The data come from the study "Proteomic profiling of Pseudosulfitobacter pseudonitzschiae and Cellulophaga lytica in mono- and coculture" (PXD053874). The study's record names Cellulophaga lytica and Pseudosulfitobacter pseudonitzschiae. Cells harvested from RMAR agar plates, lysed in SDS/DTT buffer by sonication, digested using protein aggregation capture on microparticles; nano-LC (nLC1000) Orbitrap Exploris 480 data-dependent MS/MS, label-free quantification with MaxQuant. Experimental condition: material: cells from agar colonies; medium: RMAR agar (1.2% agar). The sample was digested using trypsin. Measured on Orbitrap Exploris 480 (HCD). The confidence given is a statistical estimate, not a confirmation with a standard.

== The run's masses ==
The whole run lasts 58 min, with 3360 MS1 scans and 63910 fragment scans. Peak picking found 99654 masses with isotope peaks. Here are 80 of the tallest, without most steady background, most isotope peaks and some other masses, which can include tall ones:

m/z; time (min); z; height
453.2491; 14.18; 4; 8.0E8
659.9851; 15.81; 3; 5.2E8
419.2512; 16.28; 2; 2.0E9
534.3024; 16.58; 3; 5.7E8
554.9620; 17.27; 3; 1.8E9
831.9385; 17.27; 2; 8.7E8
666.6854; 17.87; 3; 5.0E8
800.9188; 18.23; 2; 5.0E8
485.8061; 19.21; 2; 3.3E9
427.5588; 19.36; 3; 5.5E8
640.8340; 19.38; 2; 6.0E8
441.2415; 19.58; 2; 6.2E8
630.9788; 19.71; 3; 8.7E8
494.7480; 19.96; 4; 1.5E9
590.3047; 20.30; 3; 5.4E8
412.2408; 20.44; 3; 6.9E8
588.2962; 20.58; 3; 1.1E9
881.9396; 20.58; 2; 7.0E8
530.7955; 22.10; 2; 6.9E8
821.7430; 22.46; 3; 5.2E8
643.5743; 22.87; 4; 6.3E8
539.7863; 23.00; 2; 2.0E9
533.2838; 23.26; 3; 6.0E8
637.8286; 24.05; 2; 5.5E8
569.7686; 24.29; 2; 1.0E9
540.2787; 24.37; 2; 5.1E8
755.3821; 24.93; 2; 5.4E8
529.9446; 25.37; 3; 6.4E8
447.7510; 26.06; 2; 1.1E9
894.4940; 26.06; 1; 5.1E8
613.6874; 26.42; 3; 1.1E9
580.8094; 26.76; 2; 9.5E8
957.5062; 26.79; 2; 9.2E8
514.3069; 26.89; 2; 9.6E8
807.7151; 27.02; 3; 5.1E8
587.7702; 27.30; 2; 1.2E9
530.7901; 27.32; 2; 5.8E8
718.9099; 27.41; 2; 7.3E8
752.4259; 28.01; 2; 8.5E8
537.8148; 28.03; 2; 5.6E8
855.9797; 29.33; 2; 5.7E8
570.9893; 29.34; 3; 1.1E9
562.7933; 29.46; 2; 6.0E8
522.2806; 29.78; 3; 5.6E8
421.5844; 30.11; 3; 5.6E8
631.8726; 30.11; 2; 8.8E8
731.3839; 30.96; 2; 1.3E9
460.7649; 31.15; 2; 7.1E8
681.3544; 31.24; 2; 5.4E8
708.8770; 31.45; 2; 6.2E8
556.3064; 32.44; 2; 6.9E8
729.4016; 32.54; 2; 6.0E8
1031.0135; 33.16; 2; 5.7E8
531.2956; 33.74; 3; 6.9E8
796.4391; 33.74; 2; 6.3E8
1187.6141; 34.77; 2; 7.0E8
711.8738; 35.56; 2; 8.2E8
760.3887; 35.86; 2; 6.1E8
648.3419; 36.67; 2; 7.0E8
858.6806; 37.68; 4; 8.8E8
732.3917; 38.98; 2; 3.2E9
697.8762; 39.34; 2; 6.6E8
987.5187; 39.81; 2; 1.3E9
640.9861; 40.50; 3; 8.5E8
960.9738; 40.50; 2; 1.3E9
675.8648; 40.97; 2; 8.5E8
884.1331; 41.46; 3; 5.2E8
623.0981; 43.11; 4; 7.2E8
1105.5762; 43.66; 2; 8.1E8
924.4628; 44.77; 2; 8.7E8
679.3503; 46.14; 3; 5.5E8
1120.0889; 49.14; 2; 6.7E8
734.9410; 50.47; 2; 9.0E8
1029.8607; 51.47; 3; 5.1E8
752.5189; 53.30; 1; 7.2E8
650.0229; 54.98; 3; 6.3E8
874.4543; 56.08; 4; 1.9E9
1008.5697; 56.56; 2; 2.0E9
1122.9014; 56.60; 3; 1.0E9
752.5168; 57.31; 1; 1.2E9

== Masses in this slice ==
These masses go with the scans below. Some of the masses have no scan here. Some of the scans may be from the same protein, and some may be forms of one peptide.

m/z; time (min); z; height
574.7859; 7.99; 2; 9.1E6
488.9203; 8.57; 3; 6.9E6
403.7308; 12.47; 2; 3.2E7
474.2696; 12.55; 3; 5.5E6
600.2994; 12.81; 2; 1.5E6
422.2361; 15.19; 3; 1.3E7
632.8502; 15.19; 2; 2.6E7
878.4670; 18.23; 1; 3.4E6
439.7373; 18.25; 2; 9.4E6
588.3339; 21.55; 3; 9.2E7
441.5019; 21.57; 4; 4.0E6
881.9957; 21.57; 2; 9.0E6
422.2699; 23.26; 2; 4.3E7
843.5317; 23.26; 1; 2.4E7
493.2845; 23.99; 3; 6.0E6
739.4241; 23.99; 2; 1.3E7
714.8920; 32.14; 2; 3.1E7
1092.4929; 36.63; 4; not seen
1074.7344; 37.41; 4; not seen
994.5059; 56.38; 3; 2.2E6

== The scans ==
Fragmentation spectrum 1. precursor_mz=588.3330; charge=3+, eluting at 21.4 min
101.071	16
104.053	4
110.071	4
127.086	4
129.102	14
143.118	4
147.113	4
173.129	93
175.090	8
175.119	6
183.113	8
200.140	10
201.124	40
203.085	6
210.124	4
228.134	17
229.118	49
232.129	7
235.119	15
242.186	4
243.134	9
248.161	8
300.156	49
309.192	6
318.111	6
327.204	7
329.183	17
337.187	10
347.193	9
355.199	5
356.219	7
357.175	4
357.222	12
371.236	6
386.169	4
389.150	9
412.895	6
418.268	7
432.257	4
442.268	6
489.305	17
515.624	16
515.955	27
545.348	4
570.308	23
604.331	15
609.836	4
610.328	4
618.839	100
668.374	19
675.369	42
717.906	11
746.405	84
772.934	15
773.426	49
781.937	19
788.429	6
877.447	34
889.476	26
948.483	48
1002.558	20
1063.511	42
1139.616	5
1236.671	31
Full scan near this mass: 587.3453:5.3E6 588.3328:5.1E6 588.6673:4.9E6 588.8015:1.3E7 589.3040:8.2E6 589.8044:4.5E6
Peak annotations:
- 175.119: y1
- 432.257: y3
- 788.429: y6
- 889.476: y7
- 1002.558: y8
- 1139.616: y9
- 570.308: y9^2
- 1236.671: y10
- 618.839: y10^2
- 668.374: y11^2
- 717.906: y12^2
- 781.937: y13^2
- 201.124: b2
- 329.183: b3
- 610.328: y10-17^2
- 772.934: y13-18^2
- 773.426: y13-17^2
- 183.113: b2-18
- 173.129: a2
- 200.140: VQ-28 internal
- 228.134: VQ internal
- 235.119: PH internal
- 242.186: IK internal
- 243.134: EI internal
- 327.204: VQV internal
- 357.175: NEI internal
- 101.071: imm(Q)
- 110.071: imm(H)
Proposed peptides:
#1 TVQVVPHITNEIKER [0.99]
From: CTP synthase (pyrG, F0RH17)

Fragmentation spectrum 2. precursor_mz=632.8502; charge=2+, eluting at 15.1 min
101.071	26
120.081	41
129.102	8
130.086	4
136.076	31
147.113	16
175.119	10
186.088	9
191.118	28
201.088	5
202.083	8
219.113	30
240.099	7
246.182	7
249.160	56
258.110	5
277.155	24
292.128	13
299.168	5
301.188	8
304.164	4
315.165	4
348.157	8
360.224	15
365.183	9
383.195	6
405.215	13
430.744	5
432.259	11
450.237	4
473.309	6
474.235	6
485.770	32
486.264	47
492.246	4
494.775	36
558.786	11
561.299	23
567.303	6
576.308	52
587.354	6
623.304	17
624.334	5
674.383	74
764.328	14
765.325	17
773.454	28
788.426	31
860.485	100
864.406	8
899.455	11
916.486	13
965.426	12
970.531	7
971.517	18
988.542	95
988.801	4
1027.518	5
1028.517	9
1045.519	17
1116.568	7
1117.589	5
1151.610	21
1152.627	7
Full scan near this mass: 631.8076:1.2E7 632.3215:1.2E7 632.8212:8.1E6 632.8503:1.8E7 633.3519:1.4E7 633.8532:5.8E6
Peak annotations:
- 175.119: y1
- 304.164: y2
- 432.259: y3
- 561.299: y4
- 674.383: y5
- 773.454: y6
- 860.485: y7
- 430.744: y7^2
- 988.542: y8
- 494.775: y8^2
- 1151.610: y9
- 576.308: y9^2
- 277.155: b2
- 405.215: b3
- 492.246: b4
- 970.531: y8-18
- 971.517: y8-17
- 485.770: y8-18^2
- 486.264: y8-17^2
- 567.303: y9-18^2
- 474.235: b4-18
- 249.160: a2
- 624.334: precursor-17^2
- 292.128: YQ internal
- 315.165: QSV internal
- 101.071: imm(Q)
- 136.076: imm(Y)
Proposed peptides:
#1 IYQSVIEKER [0.99]
From: CTP synthase (pyrG, F0RH17)

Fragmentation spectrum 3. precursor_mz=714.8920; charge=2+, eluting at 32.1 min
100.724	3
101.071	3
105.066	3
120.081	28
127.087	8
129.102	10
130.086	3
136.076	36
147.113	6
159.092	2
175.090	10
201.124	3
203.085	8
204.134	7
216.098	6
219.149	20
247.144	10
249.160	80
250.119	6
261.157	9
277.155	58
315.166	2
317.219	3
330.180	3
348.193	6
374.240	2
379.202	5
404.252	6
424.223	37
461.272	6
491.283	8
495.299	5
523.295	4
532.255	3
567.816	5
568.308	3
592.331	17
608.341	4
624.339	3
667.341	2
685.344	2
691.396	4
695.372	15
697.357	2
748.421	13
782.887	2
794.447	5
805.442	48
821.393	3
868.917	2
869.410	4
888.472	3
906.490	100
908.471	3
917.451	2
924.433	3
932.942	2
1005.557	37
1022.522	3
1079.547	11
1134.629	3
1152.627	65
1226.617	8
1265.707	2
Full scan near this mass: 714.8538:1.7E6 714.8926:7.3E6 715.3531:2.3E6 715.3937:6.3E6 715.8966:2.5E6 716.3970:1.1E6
Peak annotations:
- 147.113: y1
- 204.134: y2
- 317.219: y3
- 404.252: y4
- 491.283: y5
- 592.331: y6
- 691.396: y7
- 748.421: y8
- 805.442: y9
- 906.490: y10
- 1005.557: y11
- 1152.627: y12
- 1265.707: y13
- 277.155: b2
- 424.223: b3
- 523.295: b4
- 624.339: b5
- 129.102: y1-18
- 130.086: y1-17
- 888.472: y10-18
- 567.816: y12-18^2
- 568.308: y12-17^2
- 249.160: a2
- 495.299: a4
- 201.124: VT internal
- 216.098: TGG internal
- 219.149: FV-28 internal
- 247.144: FV internal
- 315.166: VTGG internal
- 330.180: FVT-18 internal
- 348.193: FVT internal
- 120.081: imm(F)
- 136.076: imm(Y)
Proposed peptides:
#1 YIFVTGGVTSSLGK [0.99]
From: CTP synthase (pyrG, F0RH17)
Probably mixed in: AMFGNNVSFSINK, charge 2, m/z 714.85; its peaks: b2 203.085, y2 261.157, y3 374.240, y4 461.272, y5 608.341, y6 695.372, y9 1022.522, y10 1079.547, y11 1226.617

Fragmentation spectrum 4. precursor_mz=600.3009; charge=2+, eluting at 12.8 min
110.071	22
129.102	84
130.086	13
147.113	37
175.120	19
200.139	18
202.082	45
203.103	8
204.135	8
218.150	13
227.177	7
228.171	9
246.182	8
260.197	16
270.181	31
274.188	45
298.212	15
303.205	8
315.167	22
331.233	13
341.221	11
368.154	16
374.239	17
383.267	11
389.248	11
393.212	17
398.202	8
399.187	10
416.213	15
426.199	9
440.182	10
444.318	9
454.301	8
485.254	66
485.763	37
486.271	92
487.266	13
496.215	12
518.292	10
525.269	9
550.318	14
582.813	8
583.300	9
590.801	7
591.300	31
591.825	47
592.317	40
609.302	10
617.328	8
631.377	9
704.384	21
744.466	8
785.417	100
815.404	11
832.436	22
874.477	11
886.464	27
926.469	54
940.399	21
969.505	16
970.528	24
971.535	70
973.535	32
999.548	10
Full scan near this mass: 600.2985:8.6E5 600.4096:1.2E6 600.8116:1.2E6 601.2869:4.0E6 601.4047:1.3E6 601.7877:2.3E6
Peak annotations:
- 147.113: y1
- 260.197: y2
- 591.300: y5
- 704.384: y6
- 832.436: y7
- 969.505: y8
- 485.254: y8^2
- 368.154: b3
- 496.215: b4
- 609.302: b5
- 940.399: b8
- 129.102: y1-18
- 130.086: y1-17
- 815.404: y7-17
- 203.103: a2
- 110.071: imm(H)
Proposed peptides:
#1 TEHQISDEIK [0.99]
From: CTP synthase (pyrG, F0RH17)

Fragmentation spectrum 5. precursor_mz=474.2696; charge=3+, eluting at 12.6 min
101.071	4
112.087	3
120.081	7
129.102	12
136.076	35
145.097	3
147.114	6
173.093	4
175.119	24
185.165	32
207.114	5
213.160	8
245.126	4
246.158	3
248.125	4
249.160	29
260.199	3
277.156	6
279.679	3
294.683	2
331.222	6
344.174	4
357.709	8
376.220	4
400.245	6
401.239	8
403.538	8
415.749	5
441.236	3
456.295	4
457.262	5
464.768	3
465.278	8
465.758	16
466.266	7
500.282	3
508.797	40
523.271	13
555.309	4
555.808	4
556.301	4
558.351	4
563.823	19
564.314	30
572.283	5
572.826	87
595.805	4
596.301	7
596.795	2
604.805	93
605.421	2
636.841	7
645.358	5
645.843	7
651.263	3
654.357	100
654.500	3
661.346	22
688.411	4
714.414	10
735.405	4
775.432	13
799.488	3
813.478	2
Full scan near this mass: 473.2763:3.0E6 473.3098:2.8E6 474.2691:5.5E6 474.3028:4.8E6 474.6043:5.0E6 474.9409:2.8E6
Relative to scan 2, the neutral mass is about 156.10 Da heavier. Shared peaks include that scan's b2 and y1. Shifted by that mass, divided by the ion's charge: that scan's y7^2 to 508.797 (y8^2 here), y8^2 to 572.826 (y9^2 here), y9^2 to 654.357 (y10^2 here).
Peak annotations:
- 175.119: y1
- 331.222: y2
- 294.683: y4^2
- 415.749: y6^2
- 465.278: y7^2
- 508.797: y8^2
- 572.826: y9^2
- 654.357: y10^2
- 277.156: b2
- 500.282: y8-17^2
- 563.823: y9-18^2
- 564.314: y9-17^2
- 645.358: y10-18^2
- 645.843: y10-17^2
- 249.160: a2
- 185.165: VI-28 internal
- 213.160: VI internal
- 101.071: imm(Q)
- 112.087: imm(R-17)
- 136.076: imm(Y)
Proposed peptides:
#1 IYQSVIEKERR [0.99]
From: CTP synthase (pyrG, F0RH17)

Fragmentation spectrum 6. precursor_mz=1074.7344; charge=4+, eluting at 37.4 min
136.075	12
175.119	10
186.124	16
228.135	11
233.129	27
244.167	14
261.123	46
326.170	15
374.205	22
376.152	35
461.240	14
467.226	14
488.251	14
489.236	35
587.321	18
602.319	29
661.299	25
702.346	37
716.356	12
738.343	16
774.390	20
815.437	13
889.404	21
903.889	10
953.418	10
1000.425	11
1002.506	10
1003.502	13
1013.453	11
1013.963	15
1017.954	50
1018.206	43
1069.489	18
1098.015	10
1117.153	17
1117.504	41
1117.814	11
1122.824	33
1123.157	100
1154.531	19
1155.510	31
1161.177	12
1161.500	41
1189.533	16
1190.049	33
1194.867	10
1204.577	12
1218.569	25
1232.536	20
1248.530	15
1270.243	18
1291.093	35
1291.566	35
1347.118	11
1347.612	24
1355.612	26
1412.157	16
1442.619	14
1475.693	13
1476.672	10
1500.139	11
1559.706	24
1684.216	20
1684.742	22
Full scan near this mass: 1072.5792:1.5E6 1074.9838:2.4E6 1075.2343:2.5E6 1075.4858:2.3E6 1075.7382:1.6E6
Peak annotations:
- 175.119: y1
- 467.226: y3
- 661.299: y5
- 774.390: y6
- 889.404: y7
- 1002.506: y8
- 1218.569: y10
- 1347.612: y11
- 1475.693: y13
- 738.343: y13^2
- 903.889: y16^2
- 953.418: y17^2
- 1442.619: y25^2
- 1122.824: y30^3
- 1161.177: y31^3
- 326.170: b3
- 489.236: b4
- 602.319: b5
- 716.356: b6
- 815.437: b7
- 461.240: a4
- 374.205: PYI internal
- 376.152: DPY internal
- 488.251: PYIN internal
- 587.321: PYINV internal
- 702.346: PYINVD internal
- 136.075: imm(Y)
- 1003.502: y8 iso1
- 1123.157: y30^3 iso1
Proposed peptides:
#1 LDPYINVDPGTLNPYEHGECYVTDDGAETDLDLGHYER [0.90]
From: CTP synthase (pyrG, F0RH17)

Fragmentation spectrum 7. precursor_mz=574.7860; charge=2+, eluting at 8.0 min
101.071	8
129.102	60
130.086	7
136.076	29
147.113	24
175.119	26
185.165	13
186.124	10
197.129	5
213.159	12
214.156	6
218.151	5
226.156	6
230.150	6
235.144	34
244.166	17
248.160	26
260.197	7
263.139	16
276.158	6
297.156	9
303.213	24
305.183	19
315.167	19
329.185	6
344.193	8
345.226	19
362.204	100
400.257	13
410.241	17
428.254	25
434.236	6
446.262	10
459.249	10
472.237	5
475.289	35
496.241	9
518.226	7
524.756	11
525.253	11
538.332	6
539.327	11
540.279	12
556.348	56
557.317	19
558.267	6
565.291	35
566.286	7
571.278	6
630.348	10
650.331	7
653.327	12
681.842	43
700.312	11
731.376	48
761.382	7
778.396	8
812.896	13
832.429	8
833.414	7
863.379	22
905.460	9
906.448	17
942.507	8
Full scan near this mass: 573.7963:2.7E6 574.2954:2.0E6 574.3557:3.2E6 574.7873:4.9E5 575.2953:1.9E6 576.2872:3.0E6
Peak annotations:
- 175.119: y1
- 434.236: y4
- 761.382: y7
- 832.429: y8
- 315.167: y6-18^2
- 472.237: y9-17^2
- 101.071: imm(Q)
Proposed peptides:
#1 TSQANNVTTGR [0.90]
From: CTP synthase (pyrG, F0RH17)

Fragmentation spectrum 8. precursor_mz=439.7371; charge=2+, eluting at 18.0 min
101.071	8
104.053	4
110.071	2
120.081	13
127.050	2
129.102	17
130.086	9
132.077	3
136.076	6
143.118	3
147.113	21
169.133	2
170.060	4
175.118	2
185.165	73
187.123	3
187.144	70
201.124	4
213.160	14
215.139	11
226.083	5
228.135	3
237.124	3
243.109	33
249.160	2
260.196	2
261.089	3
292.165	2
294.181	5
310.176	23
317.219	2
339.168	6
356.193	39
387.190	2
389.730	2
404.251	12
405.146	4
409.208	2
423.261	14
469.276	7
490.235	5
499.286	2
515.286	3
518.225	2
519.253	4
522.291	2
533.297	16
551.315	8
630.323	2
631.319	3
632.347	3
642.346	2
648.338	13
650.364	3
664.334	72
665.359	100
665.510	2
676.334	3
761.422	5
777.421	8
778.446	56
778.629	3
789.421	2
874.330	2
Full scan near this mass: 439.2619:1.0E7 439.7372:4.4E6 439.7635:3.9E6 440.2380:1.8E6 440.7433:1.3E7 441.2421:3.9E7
Peak annotations:
- 147.113: y1
- 260.196: y2
- 317.219: y3
- 404.251: y4
- 533.297: y5
- 664.334: y6
- 777.421: y7
- 215.139: b2
- 129.102: y1-18
- 130.086: y1-17
- 515.286: y5-18
- 187.144: a2
- 387.190: ESGI internal
- 405.146: MESG internal
- 104.053: imm(M)
Proposed peptides:
#1 TLMESGIK [0.99]
From: CTP synthase (pyrG, F0RH17)

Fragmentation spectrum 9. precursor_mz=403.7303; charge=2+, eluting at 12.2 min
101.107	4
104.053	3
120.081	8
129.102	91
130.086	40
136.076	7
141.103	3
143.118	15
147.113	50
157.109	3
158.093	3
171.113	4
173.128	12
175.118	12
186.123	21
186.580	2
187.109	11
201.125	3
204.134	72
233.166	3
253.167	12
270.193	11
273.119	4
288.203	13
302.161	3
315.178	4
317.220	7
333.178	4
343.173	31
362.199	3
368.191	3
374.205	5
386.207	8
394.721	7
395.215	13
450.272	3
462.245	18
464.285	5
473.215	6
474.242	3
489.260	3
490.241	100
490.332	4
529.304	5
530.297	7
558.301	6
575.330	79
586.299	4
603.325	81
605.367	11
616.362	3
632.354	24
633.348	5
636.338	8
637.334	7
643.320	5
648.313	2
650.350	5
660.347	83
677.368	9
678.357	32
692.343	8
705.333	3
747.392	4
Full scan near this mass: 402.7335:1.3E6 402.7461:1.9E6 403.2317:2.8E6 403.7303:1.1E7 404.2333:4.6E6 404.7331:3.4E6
Peak annotations:
- 147.113: y1
- 204.134: y2
- 317.220: y3
- 464.285: y4
- 650.350: y6
- 343.173: b3
- 490.241: b4
- 603.325: b5
- 660.347: b6
- 129.102: y1-18
- 130.086: y1-17
- 186.123: y2-18
- 187.109: y2-17
- 473.215: b4-17
- 586.299: b5-17
- 643.320: b6-17
- 315.178: a3
- 462.245: a4
- 575.330: a5
- 632.354: a6
- 394.721: precursor-18^2
- 395.215: precursor-17^2
- 143.118: LG-28 internal
- 171.113: LG internal
- 101.107: imm(K)
- 120.081: imm(F)
Proposed peptides:
#1 RGEFLGK [0.99]
From: CTP synthase (pyrG, F0RH17)

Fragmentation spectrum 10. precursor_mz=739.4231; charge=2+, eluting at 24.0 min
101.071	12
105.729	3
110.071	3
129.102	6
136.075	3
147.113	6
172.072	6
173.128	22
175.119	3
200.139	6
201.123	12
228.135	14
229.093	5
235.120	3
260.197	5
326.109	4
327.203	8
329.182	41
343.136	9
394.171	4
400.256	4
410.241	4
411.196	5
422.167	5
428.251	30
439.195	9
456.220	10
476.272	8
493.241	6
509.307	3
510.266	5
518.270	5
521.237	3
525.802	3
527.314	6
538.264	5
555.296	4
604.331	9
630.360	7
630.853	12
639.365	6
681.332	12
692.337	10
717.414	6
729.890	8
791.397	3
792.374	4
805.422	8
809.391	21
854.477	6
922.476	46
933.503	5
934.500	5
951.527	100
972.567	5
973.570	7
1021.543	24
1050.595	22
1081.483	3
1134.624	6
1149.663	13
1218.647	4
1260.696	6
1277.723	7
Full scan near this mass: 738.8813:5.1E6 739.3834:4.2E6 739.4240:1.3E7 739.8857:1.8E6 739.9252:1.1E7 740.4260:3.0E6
Compared with scan 1, this peptide measures about 285.15 Da lighter. Recurring here: that scan's b2 and b3. Moved by the same mass: that scan's y3 to 147.113 (y1 here), y7 to 604.331 (y5 here), y8 to 717.414 (y6 here), y9 to 854.477 (y7 here), y10 to 951.527 (y8 here).
Peak annotations:
- 147.113: y1
- 260.197: y2
- 604.331: y5
- 717.414: y6
- 854.477: y7
- 951.527: y8
- 476.272: y8^2
- 1050.595: y9
- 525.802: y9^2
- 1149.663: y10
- 1277.723: y11
- 639.365: y11^2
- 201.123: b2
- 329.182: b3
- 428.251: b4
- 527.314: b5
- 1218.647: b11
- 129.102: y1-18
- 934.500: y8-17
- 1260.696: y11-17
- 630.360: y11-18^2
- 630.853: y11-17^2
- 410.241: b4-18
- 509.307: b5-18
- 173.128: a2
- 400.256: a4
- 200.139: VQ-28 internal
- 228.135: VQ internal
- 235.120: PH internal
- 327.203: VQV internal
- 692.337: PHITNE internal
- 101.071: imm(Q)
- 110.071: imm(H)
Proposed peptides:
#1 TVQVVPHITNEIK [0.99]
From: CTP synthase (pyrG, F0RH17)
Probably mixed in: NGGNLVIQYNTAGR, charge 2, m/z 738.88; its peaks: b2 172.072, y1 175.119, b3 229.093, b4 343.136, b5 456.220, y5 518.270, y6 681.332, y7 809.391, y8 922.476, y9 1021.543, y10 1134.624

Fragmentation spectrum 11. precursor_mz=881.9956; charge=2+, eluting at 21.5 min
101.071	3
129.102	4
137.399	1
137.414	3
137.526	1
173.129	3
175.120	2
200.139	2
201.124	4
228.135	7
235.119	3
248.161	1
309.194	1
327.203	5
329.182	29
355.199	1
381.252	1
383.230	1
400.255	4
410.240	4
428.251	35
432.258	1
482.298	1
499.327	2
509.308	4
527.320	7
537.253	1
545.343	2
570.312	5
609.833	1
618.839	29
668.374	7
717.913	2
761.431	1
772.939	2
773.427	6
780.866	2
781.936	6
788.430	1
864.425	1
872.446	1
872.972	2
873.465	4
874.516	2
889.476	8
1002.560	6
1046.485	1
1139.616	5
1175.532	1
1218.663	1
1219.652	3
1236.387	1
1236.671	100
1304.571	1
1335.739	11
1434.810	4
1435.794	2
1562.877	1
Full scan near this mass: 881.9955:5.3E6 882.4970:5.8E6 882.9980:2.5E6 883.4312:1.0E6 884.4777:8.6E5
The same neutral mass as scan 1, at another charge and at about the same time. The peaks in common include that scan's y8, y9, y9^2, y10, y10^2, y11^2, y12^2 and y13^2.
Peak annotations:
- 175.120: y1
- 432.258: y3
- 545.343: y4
- 788.430: y6
- 889.476: y7
- 1002.560: y8
- 1139.616: y9
- 570.312: y9^2
- 1236.671: y10
- 618.839: y10^2
- 1335.739: y11
- 668.374: y11^2
- 1434.810: y12
- 717.913: y12^2
- 1562.877: y13
- 781.936: y13^2
- 201.124: b2
- 329.182: b3
- 428.251: b4
- 527.320: b5
- 761.431: b7
- 874.516: b8
- 609.833: b11^2
- 872.446: y7-17
- 1219.652: y10-17
- 772.939: y13-18^2
- 773.427: y13-17^2
- 410.240: b4-18
- 509.308: b5-18
- 173.129: a2
- 400.255: a4
- 499.327: a5
- 200.139: VQ-28 internal
- 228.135: VQ internal
- 235.119: PH internal
- 327.203: VQV internal
- 101.071: imm(Q)
Proposed peptides:
#1 TVQVVPHITNEIKER [0.99]
From: CTP synthase (pyrG, F0RH17)

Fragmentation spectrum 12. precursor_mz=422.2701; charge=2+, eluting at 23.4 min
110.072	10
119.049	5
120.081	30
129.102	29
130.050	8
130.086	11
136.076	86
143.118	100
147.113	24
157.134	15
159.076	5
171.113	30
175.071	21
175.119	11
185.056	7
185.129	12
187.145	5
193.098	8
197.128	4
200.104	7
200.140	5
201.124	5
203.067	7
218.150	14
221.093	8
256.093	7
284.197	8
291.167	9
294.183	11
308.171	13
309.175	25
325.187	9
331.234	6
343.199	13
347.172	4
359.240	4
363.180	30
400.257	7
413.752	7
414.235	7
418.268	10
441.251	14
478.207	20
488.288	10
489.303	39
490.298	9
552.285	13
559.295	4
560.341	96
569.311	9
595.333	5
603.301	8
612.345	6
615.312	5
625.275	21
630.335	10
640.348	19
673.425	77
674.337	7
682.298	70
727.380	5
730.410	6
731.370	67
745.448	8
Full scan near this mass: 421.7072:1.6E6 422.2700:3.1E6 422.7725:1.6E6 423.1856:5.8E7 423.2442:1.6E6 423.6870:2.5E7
Peak annotations:
- 147.113: y1
- 218.150: y2
- 331.234: y3
- 418.268: y4
- 489.303: y5
- 560.341: y6
- 673.425: y7
- 171.113: b2
- 284.197: b3
- 129.102: y1-18
- 130.086: y1-17
- 200.140: y2-18
- 201.124: y2-17
- 400.257: y4-18
- 143.118: a2
- 413.752: precursor-17^2
- 343.199: IAAS internal
Proposed peptides:
#1 GIIAASLAK [0.99]
From: CTP synthase (pyrG, F0RH17)
Probably mixed in: YGFDGMR, charge 2, m/z 423.19; its peaks: y1 175.119, b2 221.093, y3 363.180, y4 478.207, y5 625.275, y6 682.298

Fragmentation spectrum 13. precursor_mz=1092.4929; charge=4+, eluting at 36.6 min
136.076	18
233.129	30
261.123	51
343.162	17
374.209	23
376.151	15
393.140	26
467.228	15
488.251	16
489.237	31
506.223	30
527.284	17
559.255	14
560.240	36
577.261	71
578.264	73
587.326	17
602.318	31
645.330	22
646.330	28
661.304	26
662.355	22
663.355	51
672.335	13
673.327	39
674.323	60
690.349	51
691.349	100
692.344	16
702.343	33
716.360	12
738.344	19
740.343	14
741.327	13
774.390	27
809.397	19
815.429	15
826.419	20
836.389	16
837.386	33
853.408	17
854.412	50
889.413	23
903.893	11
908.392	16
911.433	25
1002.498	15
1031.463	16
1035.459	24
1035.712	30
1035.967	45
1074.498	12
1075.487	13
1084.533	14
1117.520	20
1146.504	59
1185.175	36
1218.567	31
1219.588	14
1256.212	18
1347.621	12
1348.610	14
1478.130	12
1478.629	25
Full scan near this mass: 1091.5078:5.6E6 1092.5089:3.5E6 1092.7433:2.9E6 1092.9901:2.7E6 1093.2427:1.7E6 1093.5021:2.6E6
Against scan 6, this peptide measures about 71.03 Da heavier. Shared peaks include that scan's y5, y6, y7, y8, y10, y11, y13^2 and y16^2. Moved by the same mass, divided by the ion's charge: scan 6's y25^2 to 1478.130, y30^3 to 1146.504.
Peak annotations:
- 467.228: y3
- 661.304: y5
- 774.390: y6
- 889.413: y7
- 1002.498: y8
- 1117.520: y9
- 1218.567: y10
- 1347.621: y11
- 674.323: y11^2
- 738.344: y13^2
- 903.893: y16^2
- 1478.130: y25^2
- 1146.504: y30^3
- 1035.459: y36^4
- 489.237: b4
- 602.318: b5
- 716.360: b6
- 815.429: b7
- 1084.533: b10
- 374.209: PYI internal
- 376.151: DPY internal
- 488.251: PYIN internal
- 702.343: PYINVD internal
- 136.076: imm(Y)
- 1035.712: y36^4 iso1
- 1035.967: y36^4 iso2
- 1478.629: y25^2 iso1
Proposed peptides:
#1 LDPYINVDPGTLNPYEHGEC[+71.0371]YVTDDGAETDLDLGHYER [0.90]
From: CTP synthase (pyrG, F0RH17)

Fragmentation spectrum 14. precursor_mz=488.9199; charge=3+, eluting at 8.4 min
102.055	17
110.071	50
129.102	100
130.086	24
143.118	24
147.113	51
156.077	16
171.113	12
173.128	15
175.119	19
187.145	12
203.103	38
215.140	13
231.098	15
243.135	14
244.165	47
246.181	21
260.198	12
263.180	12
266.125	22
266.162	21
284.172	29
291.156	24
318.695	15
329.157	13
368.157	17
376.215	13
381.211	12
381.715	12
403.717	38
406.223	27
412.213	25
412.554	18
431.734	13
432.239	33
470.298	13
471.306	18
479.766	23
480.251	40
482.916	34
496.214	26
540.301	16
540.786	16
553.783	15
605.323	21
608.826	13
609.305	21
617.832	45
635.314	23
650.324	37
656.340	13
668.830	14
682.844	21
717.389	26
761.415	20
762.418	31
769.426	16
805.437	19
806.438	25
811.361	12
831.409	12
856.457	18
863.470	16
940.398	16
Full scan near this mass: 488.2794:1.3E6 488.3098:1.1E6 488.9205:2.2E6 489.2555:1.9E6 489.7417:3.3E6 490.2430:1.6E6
Against scan 4, this peptide measures about 265.15 Da heavier. Shared peaks include scan 4's b3, b4, b5, b8 and y1. Shifted by that mass, divided by the ion's charge: scan 4's y5 to 856.457 (y7 here), y8^2 to 617.832 (y10^2 here).
Peak annotations:
- 147.113: y1
- 284.172: y2
- 263.180: y4^2
- 769.426: y6
- 856.457: y7
- 617.832: y10^2
- 231.098: b2
- 368.157: b3
- 496.214: b4
- 609.305: b5
- 811.361: b7
- 940.398: b8
- 129.102: y1-18
- 130.086: y1-17
- 266.162: y2-18
- 318.695: y5-18^2
- 376.215: y6-18^2
- 540.301: y9-18^2
- 540.786: y9-17^2
- 608.826: y10-18^2
- 203.103: a2
- 482.916: precursor-18^3
- 102.055: imm(E)
- 110.071: imm(H)
Proposed peptides:
#1 TEHQISDEIKHK [0.99]
From: CTP synthase (pyrG, F0RH17)

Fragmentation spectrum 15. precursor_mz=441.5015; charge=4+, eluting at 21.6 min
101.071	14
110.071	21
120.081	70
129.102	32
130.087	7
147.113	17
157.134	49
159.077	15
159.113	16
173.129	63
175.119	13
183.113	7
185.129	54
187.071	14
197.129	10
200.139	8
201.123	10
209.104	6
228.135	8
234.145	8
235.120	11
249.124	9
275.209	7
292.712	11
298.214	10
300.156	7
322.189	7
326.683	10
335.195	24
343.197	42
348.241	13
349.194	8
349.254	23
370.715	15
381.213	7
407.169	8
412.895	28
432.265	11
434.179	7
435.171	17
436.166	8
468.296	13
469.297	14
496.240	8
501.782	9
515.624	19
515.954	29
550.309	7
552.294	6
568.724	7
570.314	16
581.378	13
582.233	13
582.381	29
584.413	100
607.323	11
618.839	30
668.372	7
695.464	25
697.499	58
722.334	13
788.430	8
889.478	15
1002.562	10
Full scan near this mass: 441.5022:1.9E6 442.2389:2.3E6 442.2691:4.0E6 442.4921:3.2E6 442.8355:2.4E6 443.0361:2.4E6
Same neutral mass as scan 11, in a different charge state and at about the same time. Recurring here: that scan's y1, y3, y6, y7, y8, y9^2, y10^2 and y11^2.
Peak annotations:
- 175.119: y1
- 432.265: y3
- 788.430: y6
- 889.478: y7
- 1002.562: y8
- 501.782: y8^2
- 570.314: y9^2
- 618.839: y10^2
- 412.895: y10^3
- 668.372: y11^2
- 201.123: b2
- 381.213: b7^2
- 183.113: b2-18
- 173.129: a2
- 101.071: imm(Q)
- 110.071: imm(H)
Proposed peptides:
#1 TVQVVPHITNEIKER [0.99]
From: CTP synthase (pyrG, F0RH17)

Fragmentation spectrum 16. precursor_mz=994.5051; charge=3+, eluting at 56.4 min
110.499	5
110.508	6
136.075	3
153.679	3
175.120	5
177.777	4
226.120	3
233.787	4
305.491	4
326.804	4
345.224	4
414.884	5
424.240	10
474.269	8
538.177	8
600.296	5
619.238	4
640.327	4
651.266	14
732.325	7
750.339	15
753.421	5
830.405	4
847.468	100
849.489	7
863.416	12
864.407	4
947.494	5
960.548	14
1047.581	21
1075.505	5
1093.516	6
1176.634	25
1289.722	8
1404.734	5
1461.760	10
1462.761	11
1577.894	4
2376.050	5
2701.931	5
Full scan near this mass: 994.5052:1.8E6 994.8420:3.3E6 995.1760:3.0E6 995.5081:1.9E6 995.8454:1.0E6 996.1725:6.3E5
Peak annotations:
- 175.120: y1
- 345.224: y3
- 474.269: y4
- 847.468: y7
- 424.240: y7^2
- 960.548: y8
- 1047.581: y9
- 1176.634: y10
- 1289.722: y11
- 1404.734: y12
- 1461.760: y13
- 538.177: b5
- 651.266: b6
- 750.339: b7
- 863.416: b8
- 1093.516: b10
- 732.325: b7-18
- 1075.505: b10-18
- 136.075: imm(Y)
- 1462.761: y13 iso1
Proposed peptides:
#1 SGDYDIVITEIGGTVGDIESLPYIEAVR [0.99]
From: CTP synthase (pyrG, F0RH17)

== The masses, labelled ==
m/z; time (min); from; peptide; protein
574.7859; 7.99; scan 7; TSQANNVTTGR; pyrG
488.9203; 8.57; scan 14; TEHQISDEIKHK; pyrG
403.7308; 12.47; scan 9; RGEFLGK; pyrG
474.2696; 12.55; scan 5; IYQSVIEKERR; pyrG
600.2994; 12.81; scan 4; TEHQISDEIK; pyrG
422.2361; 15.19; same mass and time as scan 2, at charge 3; IYQSVIEKER; pyrG
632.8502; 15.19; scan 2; IYQSVIEKER; pyrG
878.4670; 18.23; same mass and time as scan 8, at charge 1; TLMESGIK; pyrG
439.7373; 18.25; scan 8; TLMESGIK; pyrG
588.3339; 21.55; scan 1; TVQVVPHITNEIKER; pyrG
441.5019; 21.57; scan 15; TVQVVPHITNEIKER; pyrG
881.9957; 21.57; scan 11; TVQVVPHITNEIKER; pyrG
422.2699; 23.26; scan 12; GIIAASLAK; pyrG
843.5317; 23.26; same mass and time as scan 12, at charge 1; GIIAASLAK; pyrG
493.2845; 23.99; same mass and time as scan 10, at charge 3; TVQVVPHITNEIK; pyrG
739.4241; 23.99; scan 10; TVQVVPHITNEIK; pyrG
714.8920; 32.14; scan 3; YIFVTGGVTSSLGK; pyrG
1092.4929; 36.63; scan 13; LDPYINVDPGTLNPYEHGEC[+71.0371]YVTDDGAETDLDLGHYER; pyrG
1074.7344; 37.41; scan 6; LDPYINVDPGTLNPYEHGECYVTDDGAETDLDLGHYER; pyrG
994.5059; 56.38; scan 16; SGDYDIVITEIGGTVGDIESLPYIEAVR; pyrG

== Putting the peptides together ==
- Scans 1, 2, 3, 4, 5, 6, 7, 8, 9, 10, 11, 12, 13, 14, 15 and 16: 13 peptides of CTP synthase (pyrG, F0RH17). These scans cover residues 6-28, 42-79, 85-127, 134-161, 200-207 and 215-226 of its 540 residues.